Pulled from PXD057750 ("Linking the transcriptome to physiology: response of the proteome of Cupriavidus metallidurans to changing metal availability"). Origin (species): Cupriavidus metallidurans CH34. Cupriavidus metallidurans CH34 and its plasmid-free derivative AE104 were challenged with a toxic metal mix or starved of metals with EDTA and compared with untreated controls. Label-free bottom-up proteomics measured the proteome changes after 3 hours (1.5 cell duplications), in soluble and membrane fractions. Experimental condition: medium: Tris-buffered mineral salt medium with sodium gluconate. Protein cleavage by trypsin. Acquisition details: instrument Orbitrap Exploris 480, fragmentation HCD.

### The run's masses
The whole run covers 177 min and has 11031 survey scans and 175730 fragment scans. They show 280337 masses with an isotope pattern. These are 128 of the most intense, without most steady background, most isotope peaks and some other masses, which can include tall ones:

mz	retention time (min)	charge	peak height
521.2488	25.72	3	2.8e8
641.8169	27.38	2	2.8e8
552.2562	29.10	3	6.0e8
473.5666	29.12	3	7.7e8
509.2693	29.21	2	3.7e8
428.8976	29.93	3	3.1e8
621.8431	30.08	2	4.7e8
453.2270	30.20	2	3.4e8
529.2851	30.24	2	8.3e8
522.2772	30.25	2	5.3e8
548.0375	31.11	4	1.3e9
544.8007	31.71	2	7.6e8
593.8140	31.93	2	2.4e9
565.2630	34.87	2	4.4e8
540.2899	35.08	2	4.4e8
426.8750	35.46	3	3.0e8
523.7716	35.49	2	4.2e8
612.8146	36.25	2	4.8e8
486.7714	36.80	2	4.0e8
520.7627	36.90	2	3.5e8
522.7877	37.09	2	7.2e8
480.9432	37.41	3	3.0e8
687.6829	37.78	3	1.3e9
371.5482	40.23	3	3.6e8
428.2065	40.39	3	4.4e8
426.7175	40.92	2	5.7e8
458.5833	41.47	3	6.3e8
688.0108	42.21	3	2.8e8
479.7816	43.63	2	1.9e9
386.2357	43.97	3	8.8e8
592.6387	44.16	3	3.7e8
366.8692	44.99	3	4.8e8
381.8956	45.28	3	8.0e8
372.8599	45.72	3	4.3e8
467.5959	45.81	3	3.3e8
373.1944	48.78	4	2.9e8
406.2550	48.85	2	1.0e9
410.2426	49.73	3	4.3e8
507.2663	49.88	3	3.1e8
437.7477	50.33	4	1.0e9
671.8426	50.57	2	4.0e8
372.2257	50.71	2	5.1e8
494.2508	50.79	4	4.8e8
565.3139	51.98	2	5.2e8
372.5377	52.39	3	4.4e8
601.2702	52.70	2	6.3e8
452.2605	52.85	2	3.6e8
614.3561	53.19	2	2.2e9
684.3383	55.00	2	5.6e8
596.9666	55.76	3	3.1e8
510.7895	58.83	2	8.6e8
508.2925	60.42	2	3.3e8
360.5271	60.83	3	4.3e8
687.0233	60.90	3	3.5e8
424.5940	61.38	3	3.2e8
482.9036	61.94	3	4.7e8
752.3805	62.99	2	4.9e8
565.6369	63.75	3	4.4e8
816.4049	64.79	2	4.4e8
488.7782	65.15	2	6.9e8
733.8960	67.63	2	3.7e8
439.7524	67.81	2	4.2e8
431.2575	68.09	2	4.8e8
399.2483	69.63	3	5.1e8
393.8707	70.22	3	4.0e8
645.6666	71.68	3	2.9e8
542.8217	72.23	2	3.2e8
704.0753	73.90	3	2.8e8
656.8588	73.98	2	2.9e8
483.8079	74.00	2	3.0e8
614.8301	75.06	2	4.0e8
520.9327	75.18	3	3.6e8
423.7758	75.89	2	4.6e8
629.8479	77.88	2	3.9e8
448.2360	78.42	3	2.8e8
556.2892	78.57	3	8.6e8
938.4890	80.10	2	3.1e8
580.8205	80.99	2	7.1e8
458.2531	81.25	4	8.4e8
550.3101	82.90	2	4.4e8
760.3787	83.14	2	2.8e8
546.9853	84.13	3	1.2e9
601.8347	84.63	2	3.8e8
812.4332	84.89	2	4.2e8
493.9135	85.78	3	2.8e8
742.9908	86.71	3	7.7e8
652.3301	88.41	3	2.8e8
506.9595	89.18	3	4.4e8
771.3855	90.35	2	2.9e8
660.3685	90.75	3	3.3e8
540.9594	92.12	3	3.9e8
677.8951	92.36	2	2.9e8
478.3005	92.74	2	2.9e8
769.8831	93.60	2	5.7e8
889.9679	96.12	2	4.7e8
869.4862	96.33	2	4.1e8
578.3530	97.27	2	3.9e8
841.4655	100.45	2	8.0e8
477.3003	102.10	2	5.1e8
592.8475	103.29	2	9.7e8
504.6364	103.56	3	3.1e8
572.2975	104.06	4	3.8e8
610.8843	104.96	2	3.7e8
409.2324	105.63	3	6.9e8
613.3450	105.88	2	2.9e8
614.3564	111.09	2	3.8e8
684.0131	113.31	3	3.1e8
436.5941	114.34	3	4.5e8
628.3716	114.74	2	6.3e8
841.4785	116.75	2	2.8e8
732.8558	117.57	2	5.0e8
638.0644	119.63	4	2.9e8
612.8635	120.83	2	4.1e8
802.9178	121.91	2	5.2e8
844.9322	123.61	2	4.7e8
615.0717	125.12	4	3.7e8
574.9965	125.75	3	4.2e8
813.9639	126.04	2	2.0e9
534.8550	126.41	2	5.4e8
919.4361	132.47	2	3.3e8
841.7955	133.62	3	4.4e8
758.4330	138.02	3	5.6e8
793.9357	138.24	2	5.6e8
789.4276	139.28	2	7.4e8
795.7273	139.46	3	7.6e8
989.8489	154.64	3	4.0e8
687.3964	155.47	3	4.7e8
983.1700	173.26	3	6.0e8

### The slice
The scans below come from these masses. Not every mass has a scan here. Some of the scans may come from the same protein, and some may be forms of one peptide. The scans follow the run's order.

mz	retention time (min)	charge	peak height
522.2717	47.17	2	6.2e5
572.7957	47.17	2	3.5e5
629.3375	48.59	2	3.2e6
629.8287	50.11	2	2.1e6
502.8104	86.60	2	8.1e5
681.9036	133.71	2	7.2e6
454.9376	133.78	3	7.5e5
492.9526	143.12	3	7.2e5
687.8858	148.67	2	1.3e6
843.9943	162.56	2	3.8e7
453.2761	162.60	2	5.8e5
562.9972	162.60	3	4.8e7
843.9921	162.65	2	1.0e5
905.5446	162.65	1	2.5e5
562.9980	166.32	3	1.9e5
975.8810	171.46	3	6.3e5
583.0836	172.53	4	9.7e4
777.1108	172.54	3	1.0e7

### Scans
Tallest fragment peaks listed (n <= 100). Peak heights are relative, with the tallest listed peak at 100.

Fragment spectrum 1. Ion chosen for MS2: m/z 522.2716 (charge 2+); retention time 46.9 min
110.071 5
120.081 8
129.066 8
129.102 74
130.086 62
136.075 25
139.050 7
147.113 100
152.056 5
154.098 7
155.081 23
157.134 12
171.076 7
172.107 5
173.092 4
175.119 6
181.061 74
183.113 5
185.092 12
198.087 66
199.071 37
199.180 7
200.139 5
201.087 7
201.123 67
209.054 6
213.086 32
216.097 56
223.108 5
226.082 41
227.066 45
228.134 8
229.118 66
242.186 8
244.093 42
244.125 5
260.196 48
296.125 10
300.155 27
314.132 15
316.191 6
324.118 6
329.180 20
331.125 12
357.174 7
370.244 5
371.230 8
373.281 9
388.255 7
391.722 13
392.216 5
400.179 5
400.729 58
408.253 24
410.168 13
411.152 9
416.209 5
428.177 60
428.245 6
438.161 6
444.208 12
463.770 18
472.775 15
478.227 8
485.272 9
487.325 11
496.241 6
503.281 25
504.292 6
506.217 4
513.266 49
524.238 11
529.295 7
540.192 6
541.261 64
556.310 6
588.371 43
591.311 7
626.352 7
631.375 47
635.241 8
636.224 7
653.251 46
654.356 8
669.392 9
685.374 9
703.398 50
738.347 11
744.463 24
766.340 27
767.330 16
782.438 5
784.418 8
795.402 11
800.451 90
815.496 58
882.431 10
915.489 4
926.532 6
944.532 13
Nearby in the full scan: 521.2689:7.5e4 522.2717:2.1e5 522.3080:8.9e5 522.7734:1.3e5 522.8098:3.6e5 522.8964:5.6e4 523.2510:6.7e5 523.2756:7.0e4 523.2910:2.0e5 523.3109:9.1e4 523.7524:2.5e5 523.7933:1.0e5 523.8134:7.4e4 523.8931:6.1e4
Sequences that fit:
1. QDPDTNIIK	confident
Annotated peaks: 147.11: y1, 260.20: y2, 373.28: y3, 487.33: y4, 588.37: y5, 703.40: y6, 800.45: y7, 400.73: y7++, 244.09: b2, 129.10: y1-H2O, 130.09: y1-NH3, 242.19: y2-H2O, 782.44: y7-H2O, 391.72: y7-H2O++, 392.22: y7-NH3++, 226.08: b2-H2O, 227.07: b2-NH3, 324.12: b3-NH3, 438.16: b4-H2O, 540.19: b5-NH3, 653.25: b6-H2O, 766.34: b7-H2O, 216.10: a2, 513.27: parent-H2O++, 296.13: PDT-H2O internal, 314.13: PDT internal, 329.18: TNI internal, 331.13: DTN internal, 428.18: PDTN internal, 444.21: DTNI internal, 541.26: PDTNI internal

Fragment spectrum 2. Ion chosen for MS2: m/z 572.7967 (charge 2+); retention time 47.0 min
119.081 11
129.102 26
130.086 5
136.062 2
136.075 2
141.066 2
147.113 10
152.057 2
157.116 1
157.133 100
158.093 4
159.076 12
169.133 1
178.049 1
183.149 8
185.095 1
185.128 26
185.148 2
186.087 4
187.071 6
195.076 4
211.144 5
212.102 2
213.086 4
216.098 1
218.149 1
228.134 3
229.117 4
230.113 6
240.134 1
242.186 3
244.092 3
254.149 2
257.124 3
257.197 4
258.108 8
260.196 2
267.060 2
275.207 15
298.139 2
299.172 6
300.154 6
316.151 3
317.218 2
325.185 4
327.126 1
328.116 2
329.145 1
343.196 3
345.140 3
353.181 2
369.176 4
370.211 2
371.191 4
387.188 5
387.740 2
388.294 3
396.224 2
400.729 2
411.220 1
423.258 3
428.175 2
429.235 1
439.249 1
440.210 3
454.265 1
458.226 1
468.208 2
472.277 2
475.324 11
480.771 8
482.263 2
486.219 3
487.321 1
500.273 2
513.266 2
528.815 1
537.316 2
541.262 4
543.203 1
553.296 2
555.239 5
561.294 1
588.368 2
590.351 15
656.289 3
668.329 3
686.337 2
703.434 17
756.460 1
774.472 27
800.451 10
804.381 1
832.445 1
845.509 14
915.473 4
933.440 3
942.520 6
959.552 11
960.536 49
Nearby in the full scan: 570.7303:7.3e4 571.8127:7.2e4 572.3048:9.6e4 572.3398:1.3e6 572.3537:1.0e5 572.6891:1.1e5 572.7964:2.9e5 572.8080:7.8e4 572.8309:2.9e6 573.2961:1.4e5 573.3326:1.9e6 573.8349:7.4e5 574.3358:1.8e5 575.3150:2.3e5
Relative to scan 1, the neutral mass is about 101.05 Da heavier. The two peak together, so the shorter may have broken off the longer in the ion source. The peaks in common include that scan's y1, y2, y4, y5, y7 and y7++. Moved by the same mass: that scan's b2 to 345.14 (b3 here).
Sequences that fit:
1. TQDPDTNIIK	likely
Annotated peaks: 147.11: y1, 260.20: y2, 487.32: y4, 588.37: y5, 800.45: y7, 400.73: y7++, 915.47: y8, 230.11: b2, 345.14: b3, 129.10: y1-H2O, 130.09: y1-NH3, 242.19: y2-H2O, 343.20: y6-H2O++, 513.27: y9-H2O++, 212.10: b2-H2O, 213.09: b2-NH3, 327.13: b3-H2O, 328.12: b3-NH3

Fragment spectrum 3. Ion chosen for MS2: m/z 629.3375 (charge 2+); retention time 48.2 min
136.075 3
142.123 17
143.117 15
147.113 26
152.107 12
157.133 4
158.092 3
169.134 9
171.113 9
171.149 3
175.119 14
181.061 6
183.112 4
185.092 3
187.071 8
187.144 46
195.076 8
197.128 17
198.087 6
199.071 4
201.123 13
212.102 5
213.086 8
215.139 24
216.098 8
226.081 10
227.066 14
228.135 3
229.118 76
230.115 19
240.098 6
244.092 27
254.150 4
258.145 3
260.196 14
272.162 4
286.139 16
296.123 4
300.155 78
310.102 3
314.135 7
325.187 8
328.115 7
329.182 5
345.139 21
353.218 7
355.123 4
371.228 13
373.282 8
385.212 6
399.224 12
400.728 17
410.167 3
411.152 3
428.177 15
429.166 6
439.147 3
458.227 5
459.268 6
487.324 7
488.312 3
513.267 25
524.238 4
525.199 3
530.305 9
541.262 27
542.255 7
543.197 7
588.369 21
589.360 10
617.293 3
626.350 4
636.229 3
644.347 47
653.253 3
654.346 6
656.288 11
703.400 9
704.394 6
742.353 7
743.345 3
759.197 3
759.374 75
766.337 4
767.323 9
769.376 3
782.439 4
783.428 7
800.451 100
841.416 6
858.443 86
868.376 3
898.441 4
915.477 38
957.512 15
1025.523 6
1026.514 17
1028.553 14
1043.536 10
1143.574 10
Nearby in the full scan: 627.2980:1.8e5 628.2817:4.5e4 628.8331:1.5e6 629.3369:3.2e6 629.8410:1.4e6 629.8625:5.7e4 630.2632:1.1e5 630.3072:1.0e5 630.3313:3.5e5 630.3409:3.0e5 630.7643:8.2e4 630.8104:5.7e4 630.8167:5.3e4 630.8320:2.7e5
Relative to scan 1, this peptide measures about 214.13 Da heavier. Recurring here: that scan's y1, y2, y3, y4, y5, y6, y7 and y7++. Shifted by that mass: that scan's b2 to 458.23 (b4 here).
Sequences that fit:
1. LTQDPDTNIIK	confident
Annotated peaks: 147.11: y1, 260.20: y2, 373.28: y3, 487.32: y4, 588.37: y5, 703.40: y6, 800.45: y7, 400.73: y7++, 915.48: y8, 1043.54: y9, 215.14: b2, 458.23: b4, 782.44: y7-H2O, 783.43: y7-NH3, 1025.52: y9-H2O, 1026.51: y9-NH3, 513.27: y9-H2O++, 197.13: b2-H2O, 325.19: b3-H2O, 868.38: b8-NH3, 187.14: a2, 296.12: PDT-H2O internal, 314.14: PDT internal, 328.12: DPD internal, 329.18: TNI internal, 345.14: TQD internal, 428.18: PDTN internal, 541.26: PDTNI internal, 654.35: PDTNII internal

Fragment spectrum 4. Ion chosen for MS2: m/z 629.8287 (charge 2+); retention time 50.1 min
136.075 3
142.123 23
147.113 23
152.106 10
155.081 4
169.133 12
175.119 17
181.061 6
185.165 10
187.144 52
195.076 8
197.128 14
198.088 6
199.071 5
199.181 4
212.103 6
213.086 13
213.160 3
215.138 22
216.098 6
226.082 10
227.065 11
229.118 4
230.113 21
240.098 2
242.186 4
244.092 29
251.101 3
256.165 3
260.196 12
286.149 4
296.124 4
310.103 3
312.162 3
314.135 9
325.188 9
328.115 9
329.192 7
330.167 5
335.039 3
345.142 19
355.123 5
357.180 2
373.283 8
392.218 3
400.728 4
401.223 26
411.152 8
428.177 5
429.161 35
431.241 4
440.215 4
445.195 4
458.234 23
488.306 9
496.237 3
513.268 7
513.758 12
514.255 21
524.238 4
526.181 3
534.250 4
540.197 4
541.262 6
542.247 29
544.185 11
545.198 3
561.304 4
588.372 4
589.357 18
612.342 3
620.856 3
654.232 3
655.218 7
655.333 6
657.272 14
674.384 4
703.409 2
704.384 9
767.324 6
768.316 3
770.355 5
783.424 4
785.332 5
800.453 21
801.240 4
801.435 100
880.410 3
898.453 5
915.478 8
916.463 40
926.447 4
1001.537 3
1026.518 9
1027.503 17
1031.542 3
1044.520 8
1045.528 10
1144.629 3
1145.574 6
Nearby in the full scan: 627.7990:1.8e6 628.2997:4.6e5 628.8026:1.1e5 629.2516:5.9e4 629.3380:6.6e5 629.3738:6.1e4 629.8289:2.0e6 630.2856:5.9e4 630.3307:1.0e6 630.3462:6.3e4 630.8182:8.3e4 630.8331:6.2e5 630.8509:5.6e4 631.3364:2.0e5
Relative to scan 3, this peptide measures about 0.98 Da heavier. Shared peaks include that scan's b2, b4, y1, y2 and y3. Moved by the same mass, divided by the ion's charge: scan 3's y4 to 488.31, y5 to 589.36, y6 to 704.38, y7 to 801.44, y7++ to 401.22.
Sequences that fit:
1. LTQDPDTN(+0.98)IIK	confident
Annotated peaks: 147.11: y1, 260.20: y2, 373.28: y3, 488.31: y4, 589.36: y5, 704.38: y6, 801.44: y7, 401.22: y7++, 916.46: y8, 1044.52: y9, 1145.57: y10, 215.14: b2, 458.23: b4, 242.19: y2-H2O, 783.42: y7-H2O, 392.22: y7-H2O++, 898.45: y8-H2O, 1026.52: y9-H2O, 1027.50: y9-NH3, 513.76: y9-H2O++, 514.26: y9-NH3++, 197.13: b2-H2O, 325.19: b3-H2O, 440.22: b4-H2O, 187.14: a2, 212.10: TQ-H2O internal, 213.09: DP internal, 216.10: QD-CO internal, 229.12: N(+0.98)I internal, 230.11: TQ internal, 244.09: QD internal, 296.12: PDT-H2O internal, 314.14: PDT internal, 328.12: DPD internal, 330.17: TN(+0.98)I internal, 345.14: TQD internal, 429.16: DPDT internal, 445.20: DTN(+0.98)I internal, 542.25: PDTN(+0.98)I internal, 655.33: PDTN(+0.98)II internal, 1045.53: y9 isotope

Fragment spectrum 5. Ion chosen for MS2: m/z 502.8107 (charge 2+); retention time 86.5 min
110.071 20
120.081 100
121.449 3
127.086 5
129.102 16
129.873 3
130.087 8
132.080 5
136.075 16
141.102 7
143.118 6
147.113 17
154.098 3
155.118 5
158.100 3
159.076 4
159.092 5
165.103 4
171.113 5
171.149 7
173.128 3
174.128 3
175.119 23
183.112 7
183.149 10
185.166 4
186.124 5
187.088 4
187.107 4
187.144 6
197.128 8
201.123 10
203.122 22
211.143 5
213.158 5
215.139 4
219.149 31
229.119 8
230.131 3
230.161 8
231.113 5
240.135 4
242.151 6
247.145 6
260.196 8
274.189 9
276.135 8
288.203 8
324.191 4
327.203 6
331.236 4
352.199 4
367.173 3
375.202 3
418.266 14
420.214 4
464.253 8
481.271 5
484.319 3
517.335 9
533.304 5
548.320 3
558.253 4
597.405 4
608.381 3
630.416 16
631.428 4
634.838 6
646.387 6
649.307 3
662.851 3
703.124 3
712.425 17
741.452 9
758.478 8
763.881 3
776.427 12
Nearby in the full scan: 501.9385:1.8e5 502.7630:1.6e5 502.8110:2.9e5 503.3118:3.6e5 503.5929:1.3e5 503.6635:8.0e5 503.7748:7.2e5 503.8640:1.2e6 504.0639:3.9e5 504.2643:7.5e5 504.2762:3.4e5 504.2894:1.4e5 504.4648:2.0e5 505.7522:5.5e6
Sequences that fit:
1. VFQLVSAIK	confident
Annotated peaks: 147.11: y1, 260.20: y2, 331.24: y3, 418.27: y4, 517.34: y5, 630.42: y6, 758.48: y7, 247.15: b2, 375.20: b3, 129.10: y1-H2O, 130.09: y1-NH3, 201.12: y4-NH3++, 741.45: y7-NH3, 219.15: a2, 120.08: imm. F

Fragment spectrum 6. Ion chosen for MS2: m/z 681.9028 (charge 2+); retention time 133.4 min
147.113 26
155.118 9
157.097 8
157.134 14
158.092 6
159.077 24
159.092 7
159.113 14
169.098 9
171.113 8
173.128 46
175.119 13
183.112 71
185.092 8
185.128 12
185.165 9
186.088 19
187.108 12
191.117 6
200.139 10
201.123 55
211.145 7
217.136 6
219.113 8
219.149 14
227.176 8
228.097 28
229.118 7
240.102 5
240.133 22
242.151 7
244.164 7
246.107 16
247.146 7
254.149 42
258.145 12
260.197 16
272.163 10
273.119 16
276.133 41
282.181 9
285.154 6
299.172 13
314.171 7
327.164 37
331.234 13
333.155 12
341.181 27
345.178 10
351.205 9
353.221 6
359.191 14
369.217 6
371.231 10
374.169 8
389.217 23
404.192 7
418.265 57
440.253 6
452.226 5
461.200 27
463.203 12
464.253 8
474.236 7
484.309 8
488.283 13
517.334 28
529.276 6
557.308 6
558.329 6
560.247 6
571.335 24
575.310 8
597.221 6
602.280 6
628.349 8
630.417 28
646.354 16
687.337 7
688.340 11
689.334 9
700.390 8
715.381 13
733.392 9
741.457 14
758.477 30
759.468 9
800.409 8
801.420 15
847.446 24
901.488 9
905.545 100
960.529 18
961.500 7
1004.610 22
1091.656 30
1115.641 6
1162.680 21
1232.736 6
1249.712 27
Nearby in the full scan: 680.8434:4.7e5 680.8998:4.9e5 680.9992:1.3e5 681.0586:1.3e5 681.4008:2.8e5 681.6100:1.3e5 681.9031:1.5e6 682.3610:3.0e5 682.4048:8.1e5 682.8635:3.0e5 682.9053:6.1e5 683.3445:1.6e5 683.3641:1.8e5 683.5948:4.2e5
Compared with scan 5, the neutral mass is about 358.18 Da heavier. The peaks in common include scan 5's y1, y2, y3, y4, y5, y6 and y7. Shifted by that mass: that scan's b3 to 733.39 (b7 here).
Sequences that fit:
1. ISASVFQLVSAIK	confident
Annotated peaks: 147.11: y1, 260.20: y2, 331.23: y3, 418.27: y4, 517.33: y5, 630.42: y6, 758.48: y7, 905.55: y8, 1004.61: y9, 1091.66: y10, 1162.68: y11, 1249.71: y12, 201.12: b2, 272.16: b3, 359.19: b4, 733.39: b7, 741.46: y7-NH3, 371.23: y7-NH3++, 183.11: b2-H2O, 254.15: b3-H2O, 341.18: b4-H2O, 440.25: b5-H2O, 715.38: b7-H2O, 173.13: a2, 244.16: a3, 157.13: AI-CO internal, 159.08: SA internal, 159.11: SV-CO internal, 169.10: SV-H2O internal, 185.13: AI internal, 187.11: SV internal, 219.15: VF-CO internal, 228.10: SAS-H2O internal, 240.13: ASV-H2O internal, 242.15: QL internal, 246.11: SAS internal, 247.15: VF internal, 258.15: ASV internal, 276.13: FQ internal, 345.18: SASV internal, 389.22: FQL internal, 488.28: VFQL internal

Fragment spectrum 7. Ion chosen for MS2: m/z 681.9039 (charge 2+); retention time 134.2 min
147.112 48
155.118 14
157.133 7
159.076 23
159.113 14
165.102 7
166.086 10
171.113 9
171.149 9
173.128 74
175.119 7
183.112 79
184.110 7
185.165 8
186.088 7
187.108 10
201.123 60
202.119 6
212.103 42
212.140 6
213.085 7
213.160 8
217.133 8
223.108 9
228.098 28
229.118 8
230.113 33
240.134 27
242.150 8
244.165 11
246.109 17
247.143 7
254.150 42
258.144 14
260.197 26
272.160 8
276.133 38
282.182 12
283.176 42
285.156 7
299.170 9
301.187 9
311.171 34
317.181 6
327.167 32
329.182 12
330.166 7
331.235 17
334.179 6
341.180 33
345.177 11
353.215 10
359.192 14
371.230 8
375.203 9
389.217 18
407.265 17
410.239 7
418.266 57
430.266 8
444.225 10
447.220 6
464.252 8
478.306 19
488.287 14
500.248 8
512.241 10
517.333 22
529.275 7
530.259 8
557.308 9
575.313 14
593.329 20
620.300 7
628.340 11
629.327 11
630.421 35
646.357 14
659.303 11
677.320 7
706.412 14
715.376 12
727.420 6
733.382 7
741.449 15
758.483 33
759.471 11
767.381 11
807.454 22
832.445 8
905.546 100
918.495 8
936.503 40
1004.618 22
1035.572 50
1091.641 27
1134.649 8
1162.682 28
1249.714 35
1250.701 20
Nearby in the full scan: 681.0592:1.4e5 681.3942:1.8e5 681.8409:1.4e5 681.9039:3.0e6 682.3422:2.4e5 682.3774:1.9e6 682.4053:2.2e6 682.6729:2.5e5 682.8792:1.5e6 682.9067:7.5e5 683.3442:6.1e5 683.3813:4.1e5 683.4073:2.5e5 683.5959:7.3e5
Same precursor as scan 6. Recurring here: that scan's y5, y6, y7, y8, y9, y10, y11 and y12.
Sequences that fit:
1. ISASVFQLVSAIK	confident
Annotated peaks: 147.11: y1, 260.20: y2, 331.24: y3, 418.27: y4, 517.33: y5, 630.42: y6, 758.48: y7, 905.55: y8, 1004.62: y9, 1091.64: y10, 1162.68: y11, 1249.71: y12, 201.12: b2, 272.16: b3, 359.19: b4, 733.38: b7, 741.45: y7-NH3, 371.23: y7-NH3++, 183.11: b2-H2O, 254.15: b3-H2O, 341.18: b4-H2O, 715.38: b7-H2O, 173.13: a2, 244.17: a3, 159.08: SA internal, 159.11: SV-CO internal, 185.17: LV-CO internal, 187.11: SV internal, 213.16: LV internal, 228.10: SAS-H2O internal, 240.13: ASV-H2O internal, 242.15: QL internal, 246.11: SAS internal, 247.14: VF internal, 258.14: ASV internal, 276.13: FQ internal, 334.18: SVF internal, 345.18: SASV internal, 375.20: VFQ internal, 389.22: FQL internal, 488.29: VFQL internal

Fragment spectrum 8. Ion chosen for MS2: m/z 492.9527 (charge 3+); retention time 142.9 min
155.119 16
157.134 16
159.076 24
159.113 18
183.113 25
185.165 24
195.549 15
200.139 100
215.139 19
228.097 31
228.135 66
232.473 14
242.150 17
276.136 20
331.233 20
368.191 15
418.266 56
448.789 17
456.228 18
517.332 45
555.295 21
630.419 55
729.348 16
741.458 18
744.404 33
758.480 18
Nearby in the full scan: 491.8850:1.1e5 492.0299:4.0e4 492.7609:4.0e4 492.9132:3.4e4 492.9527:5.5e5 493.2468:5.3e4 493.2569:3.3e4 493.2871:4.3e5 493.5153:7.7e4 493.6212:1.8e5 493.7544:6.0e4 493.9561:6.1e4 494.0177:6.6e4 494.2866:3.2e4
Against scan 7, the neutral mass is about 114.04 Da heavier. Recurring here: scan 7's y3, y4, y5, y6 and y7.
Sequences that fit:
1. NISASVFQLVSAIK	probable
Annotated peaks: 331.23: y3, 418.27: y4, 517.33: y5, 630.42: y6, 758.48: y7, 228.14: b2, 741.46: y7-NH3, 368.19: b4-H2O, 200.14: a2, 159.08: SA internal, 242.15: QL internal, 276.14: FQ internal

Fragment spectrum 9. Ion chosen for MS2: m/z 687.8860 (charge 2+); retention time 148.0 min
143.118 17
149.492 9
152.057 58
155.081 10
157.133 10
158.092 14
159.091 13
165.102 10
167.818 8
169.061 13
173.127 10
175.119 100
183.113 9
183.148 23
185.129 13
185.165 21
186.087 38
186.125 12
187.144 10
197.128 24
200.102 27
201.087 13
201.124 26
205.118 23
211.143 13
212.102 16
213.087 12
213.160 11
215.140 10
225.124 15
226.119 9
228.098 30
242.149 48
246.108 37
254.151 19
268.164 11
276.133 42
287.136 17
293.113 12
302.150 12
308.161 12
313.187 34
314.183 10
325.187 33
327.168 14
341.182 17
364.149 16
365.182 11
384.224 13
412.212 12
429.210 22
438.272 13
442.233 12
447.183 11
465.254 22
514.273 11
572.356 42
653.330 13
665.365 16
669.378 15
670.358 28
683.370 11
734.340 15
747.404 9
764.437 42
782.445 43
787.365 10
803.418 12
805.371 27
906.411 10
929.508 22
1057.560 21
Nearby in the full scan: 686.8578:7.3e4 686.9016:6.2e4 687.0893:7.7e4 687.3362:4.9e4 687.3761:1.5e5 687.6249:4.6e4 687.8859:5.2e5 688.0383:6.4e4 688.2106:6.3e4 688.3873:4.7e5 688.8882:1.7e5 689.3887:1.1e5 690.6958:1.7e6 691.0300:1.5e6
Sequences that fit:
1. LPNISASVFQLVS	confident
Annotated peaks: 205.12: y2, 211.14: b2, 325.19: b3, 438.27: b4, 683.37: b7, 782.45: b8, 929.51: b9, 1057.56: b10, 308.16: b3-NH3, 665.37: b7-H2O, 764.44: b8-H2O, 183.15: a2

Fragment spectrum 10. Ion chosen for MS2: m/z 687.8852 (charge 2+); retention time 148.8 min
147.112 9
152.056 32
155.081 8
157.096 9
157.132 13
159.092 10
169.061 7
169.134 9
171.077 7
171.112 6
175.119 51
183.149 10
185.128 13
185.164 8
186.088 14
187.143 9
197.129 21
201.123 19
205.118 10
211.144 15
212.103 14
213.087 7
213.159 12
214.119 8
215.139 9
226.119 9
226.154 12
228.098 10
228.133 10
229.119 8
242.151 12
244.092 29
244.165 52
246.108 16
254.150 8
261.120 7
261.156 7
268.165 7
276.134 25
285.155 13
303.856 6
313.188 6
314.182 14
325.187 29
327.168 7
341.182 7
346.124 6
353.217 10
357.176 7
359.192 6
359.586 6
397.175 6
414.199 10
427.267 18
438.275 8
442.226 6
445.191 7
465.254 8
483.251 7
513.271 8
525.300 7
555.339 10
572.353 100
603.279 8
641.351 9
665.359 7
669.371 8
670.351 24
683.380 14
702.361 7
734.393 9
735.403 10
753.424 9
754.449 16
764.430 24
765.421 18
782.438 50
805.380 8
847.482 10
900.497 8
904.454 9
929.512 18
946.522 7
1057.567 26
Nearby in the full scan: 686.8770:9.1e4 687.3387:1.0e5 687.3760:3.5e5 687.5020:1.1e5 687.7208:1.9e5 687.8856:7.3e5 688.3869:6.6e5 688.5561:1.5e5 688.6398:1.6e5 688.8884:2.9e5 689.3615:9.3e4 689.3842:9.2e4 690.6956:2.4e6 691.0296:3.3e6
The same precursor as scan 9. The peaks in common include that scan's b2, b3, b4, b7, b8, b9, b10 and y2.
Sequences that fit:
1. LPNISASVFQLVS	confident
Annotated peaks: 205.12: y2, 211.14: b2, 325.19: b3, 438.28: b4, 525.30: b5, 683.38: b7, 782.44: b8, 929.51: b9, 1057.57: b10, 665.36: b7-H2O, 764.43: b8-H2O, 765.42: b8-NH3, 183.15: a2, 754.45: a8, 228.10: SAS-H2O internal, 246.11: SAS internal, 359.19: ISAS internal

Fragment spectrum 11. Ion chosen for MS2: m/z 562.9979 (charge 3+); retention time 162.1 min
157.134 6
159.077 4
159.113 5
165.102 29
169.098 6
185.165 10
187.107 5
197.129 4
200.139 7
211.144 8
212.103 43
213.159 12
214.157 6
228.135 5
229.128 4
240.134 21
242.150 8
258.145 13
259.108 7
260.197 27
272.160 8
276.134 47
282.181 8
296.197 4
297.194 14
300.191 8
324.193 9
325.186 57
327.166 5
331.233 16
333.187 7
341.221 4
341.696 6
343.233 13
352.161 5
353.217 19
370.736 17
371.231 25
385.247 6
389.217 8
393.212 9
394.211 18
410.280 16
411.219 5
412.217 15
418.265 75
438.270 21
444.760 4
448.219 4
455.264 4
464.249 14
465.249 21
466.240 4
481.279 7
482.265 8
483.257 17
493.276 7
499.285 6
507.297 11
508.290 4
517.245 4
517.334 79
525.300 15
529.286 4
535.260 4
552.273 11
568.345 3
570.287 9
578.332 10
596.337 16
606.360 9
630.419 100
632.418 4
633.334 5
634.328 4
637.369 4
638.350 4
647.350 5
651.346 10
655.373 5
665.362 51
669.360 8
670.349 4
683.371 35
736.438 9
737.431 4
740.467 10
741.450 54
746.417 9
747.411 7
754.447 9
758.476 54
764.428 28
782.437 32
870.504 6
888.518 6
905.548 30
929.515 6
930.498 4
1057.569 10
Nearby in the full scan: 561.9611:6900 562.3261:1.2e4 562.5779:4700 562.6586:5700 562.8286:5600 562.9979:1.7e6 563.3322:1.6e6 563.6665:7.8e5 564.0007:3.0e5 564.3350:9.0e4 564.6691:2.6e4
Against scan 8, this peptide measures about 210.14 Da heavier. Shared peaks include scan 8's y3, y4, y5, y6 and y7. Shifted by that mass: that scan's b2 to 438.27 (b4 here).
Sequences that fit:
1. LPNISASVFQLVSAIK	confident
Annotated peaks: 260.20: y2, 331.23: y3, 418.27: y4, 517.33: y5, 630.42: y6, 758.48: y7, 905.55: y8, 211.14: b2, 325.19: b3, 438.27: b4, 525.30: b5, 596.34: b6, 683.37: b7, 782.44: b8, 929.52: b9, 1057.57: b10, 740.47: y7-H2O, 741.45: y7-NH3, 370.74: y7-H2O++, 371.23: y7-NH3++, 888.52: y8-NH3, 444.76: y8-NH3++, 507.30: b5-H2O, 578.33: b6-H2O, 665.36: b7-H2O, 764.43: b8-H2O, 297.19: a3, 568.35: a6, 655.37: a7, 754.45: a8, 159.08: SA internal, 159.11: SV-CO internal, 169.10: SV-H2O internal, 185.17: LV-CO internal, 187.11: SV internal, 200.14: NI-CO internal, 212.10: PN internal, 213.16: LV internal, 214.16: QL-CO internal, 228.14: NI internal, 240.13: ASV-H2O internal, 242.15: QL internal, 258.15: ASV internal, 272.16: ISA internal, 276.13: FQ internal, 282.18: LVS-H2O internal, 300.19: LVS internal, 341.22: QLV internal, 389.22: FQL internal, 412.22: PNIS internal, 483.26: PNISA internal, 570.29: PNISAS internal

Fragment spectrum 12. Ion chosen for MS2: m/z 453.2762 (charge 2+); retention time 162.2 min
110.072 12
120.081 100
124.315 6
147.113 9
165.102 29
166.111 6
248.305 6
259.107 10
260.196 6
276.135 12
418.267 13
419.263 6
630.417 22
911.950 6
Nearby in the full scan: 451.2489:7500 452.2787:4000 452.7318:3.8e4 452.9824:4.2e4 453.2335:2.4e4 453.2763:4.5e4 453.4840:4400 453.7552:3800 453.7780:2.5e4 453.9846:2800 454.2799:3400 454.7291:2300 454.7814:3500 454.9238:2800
Relative to scan 5, this peptide measures about 99.07 Da lighter. The peaks in common include that scan's y1, y2, y4 and y6. Moved by the same mass: that scan's b3 to 276.14 (b2 here).
Sequences that fit:
1. FQLVSAIK	confident
Annotated peaks: 147.11: y1, 260.20: y2, 418.27: y4, 630.42: y6, 276.14: b2, 259.11: b2-NH3, 120.08: imm. F

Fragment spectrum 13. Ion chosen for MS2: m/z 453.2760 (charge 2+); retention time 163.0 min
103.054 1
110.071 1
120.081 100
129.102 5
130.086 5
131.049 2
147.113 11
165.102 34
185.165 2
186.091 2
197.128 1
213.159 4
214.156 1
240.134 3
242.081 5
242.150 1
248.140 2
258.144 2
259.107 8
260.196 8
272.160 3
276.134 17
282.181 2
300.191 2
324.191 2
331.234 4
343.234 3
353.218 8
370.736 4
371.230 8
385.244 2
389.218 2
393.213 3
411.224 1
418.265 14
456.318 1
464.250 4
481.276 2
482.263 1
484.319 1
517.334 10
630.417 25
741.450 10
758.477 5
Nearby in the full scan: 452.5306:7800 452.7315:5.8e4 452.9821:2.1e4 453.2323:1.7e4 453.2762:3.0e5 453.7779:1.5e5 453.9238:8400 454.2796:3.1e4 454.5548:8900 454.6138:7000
The same precursor as scan 12. The peaks in common include scan 12's b2, y1, y2, y4 and y6.
Sequences that fit:
1. FQLVSAIK	confident
Annotated peaks: 147.11: y1, 260.20: y2, 331.23: y3, 418.27: y4, 517.33: y5, 630.42: y6, 758.48: y7, 276.13: b2, 389.22: b3, 129.10: y1-H2O, 130.09: y1-NH3, 741.45: y7-NH3, 370.74: y7-H2O++, 371.23: y7-NH3++, 259.11: b2-NH3, 248.14: a2, 185.17: LV-CO internal, 213.16: LV internal, 214.16: QL-CO internal, 240.13: VSA-H2O internal, 242.15: QL internal, 258.14: VSA internal, 272.16: SAI internal, 282.18: LVS-H2O internal, 300.19: LVS internal, 120.08: imm. F

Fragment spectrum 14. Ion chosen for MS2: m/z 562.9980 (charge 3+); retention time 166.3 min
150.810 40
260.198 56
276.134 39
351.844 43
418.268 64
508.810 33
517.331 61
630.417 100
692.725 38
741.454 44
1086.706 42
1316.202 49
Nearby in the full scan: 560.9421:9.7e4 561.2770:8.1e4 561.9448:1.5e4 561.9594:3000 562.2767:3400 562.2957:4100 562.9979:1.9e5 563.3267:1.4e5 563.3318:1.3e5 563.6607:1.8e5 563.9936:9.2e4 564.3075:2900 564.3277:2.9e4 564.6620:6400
The same precursor as scan 11, but 4 min later. Shared peaks include that scan's y2, y4, y5 and y6.
Sequences that fit:
1. LPNISASVFQLVSAIK	probable
Annotated peaks: 260.20: y2, 418.27: y4, 517.33: y5, 630.42: y6, 741.45: y7-NH3, 276.13: FQ internal

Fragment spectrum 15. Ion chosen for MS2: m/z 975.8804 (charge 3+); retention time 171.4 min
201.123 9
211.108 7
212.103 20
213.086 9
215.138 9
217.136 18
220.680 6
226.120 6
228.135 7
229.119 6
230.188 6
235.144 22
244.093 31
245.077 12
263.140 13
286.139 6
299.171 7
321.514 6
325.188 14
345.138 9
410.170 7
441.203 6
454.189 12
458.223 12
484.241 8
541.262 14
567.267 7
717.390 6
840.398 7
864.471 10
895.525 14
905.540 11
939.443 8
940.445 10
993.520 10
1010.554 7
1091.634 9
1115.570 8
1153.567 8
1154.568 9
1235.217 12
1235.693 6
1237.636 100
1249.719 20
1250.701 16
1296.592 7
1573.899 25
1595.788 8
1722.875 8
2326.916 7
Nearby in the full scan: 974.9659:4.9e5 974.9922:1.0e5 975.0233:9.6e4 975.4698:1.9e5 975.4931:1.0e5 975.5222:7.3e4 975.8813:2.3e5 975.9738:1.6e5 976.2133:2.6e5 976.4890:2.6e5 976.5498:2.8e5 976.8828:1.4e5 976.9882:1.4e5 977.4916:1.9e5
Against scan 7, this peptide measures about 1562.83 Da heavier. Shared peaks include scan 7's y8, y10 and y12.
Sequences that fit:
1. LTQDPDTNIIKLPNISASVFQLVSAIK	possible
Annotated peaks: 905.54: y8, 1091.63: y10, 1249.72: y12, 1573.90: y15, 215.14: b2, 458.22: b4, 201.12: y4-NH3++, 325.19: b3-H2O, 441.20: b4-NH3

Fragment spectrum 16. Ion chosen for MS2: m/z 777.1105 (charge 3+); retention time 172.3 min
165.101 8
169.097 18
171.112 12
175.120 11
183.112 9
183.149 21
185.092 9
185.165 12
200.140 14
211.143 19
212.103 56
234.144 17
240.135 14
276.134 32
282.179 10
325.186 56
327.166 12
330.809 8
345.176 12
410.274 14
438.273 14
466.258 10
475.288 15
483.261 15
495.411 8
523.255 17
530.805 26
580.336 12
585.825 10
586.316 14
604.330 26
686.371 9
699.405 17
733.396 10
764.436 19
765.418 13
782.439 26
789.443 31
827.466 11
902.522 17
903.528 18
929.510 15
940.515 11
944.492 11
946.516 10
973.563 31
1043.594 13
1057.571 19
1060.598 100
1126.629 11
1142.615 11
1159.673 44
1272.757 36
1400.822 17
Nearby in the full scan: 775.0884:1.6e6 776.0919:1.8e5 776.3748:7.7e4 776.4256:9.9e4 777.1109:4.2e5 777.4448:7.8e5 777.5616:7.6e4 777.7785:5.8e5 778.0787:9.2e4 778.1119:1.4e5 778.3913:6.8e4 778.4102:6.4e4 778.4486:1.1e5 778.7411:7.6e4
Against scan 14, the neutral mass is about 642.34 Da heavier. Moved by the same mass: that scan's y2 to 902.52 (y7 here), y4 to 1060.60 (y9 here), y5 to 1159.67 (y10 here), y6 to 1272.76 (y11 here).
Sequences that fit:
1. LPNISASVFQLVSAIK(+57.02)ELQSK	probable
Annotated peaks: 234.14: y2, 475.29: y4, 604.33: y5, 789.44: y6, 902.52: y7, 973.56: y8, 1060.60: y9, 530.81: y9++, 1159.67: y10, 580.34: y10++, 1272.76: y11, 1400.82: y12, 946.52: y17++, 211.14: b2, 325.19: b3, 438.27: b4, 782.44: b8, 929.51: b9, 1057.57: b10, 345.18: y3-NH3, 586.32: y5-H2O, 1043.59: y9-NH3, 764.44: b8-H2O, 765.42: b8-NH3, 183.15: a2, 410.27: a4, 212.10: PN internal, 276.13: FQ internal, 903.53: y7 isotope

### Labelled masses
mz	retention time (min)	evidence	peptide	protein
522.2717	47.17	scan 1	QDPDTNIIK	icdA
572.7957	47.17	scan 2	TQDPDTNIIK (uncertain)	icdA, if the peptide is right
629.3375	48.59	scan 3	LTQDPDTNIIK	icdA
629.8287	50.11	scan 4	LTQDPDTN(+0.98)IIK	icdA
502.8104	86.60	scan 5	VFQLVSAIK	icdA
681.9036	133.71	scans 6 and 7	ISASVFQLVSAIK	icdA
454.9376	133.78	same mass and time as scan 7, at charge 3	ISASVFQLVSAIK	icdA
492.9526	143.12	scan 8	NISASVFQLVSAIK	icdA
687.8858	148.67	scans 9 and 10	LPNISASVFQLVS	icdA
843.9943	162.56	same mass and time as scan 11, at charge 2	LPNISASVFQLVSAIK	icdA
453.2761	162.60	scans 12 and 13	FQLVSAIK	icdA
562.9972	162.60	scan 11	LPNISASVFQLVSAIK	icdA
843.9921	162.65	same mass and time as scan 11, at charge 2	LPNISASVFQLVSAIK	icdA
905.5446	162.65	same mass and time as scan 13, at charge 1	FQLVSAIK	icdA
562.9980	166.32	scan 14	LPNISASVFQLVSAIK	icdA
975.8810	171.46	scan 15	LTQDPDTNIIKLPNISASVFQLVSAIK (uncertain)	icdA, if the peptide is right
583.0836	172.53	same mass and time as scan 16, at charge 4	LPNISASVFQLVSAIK(+57.02)ELQSK	icdA
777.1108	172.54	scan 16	LPNISASVFQLVSAIK(+57.02)ELQSK	icdA

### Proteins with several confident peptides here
- Scans 1, 3, 4, 5, 6, 7, 8, 9, 10, 11, 12, 13, 14 and 16: 9 peptides of Isocitrate dehydrogenase [NADP] (icdA, Q1LGX5). These scans cover residues 74-105 of its 747 residues. Scans 2 and 15 may belong here too.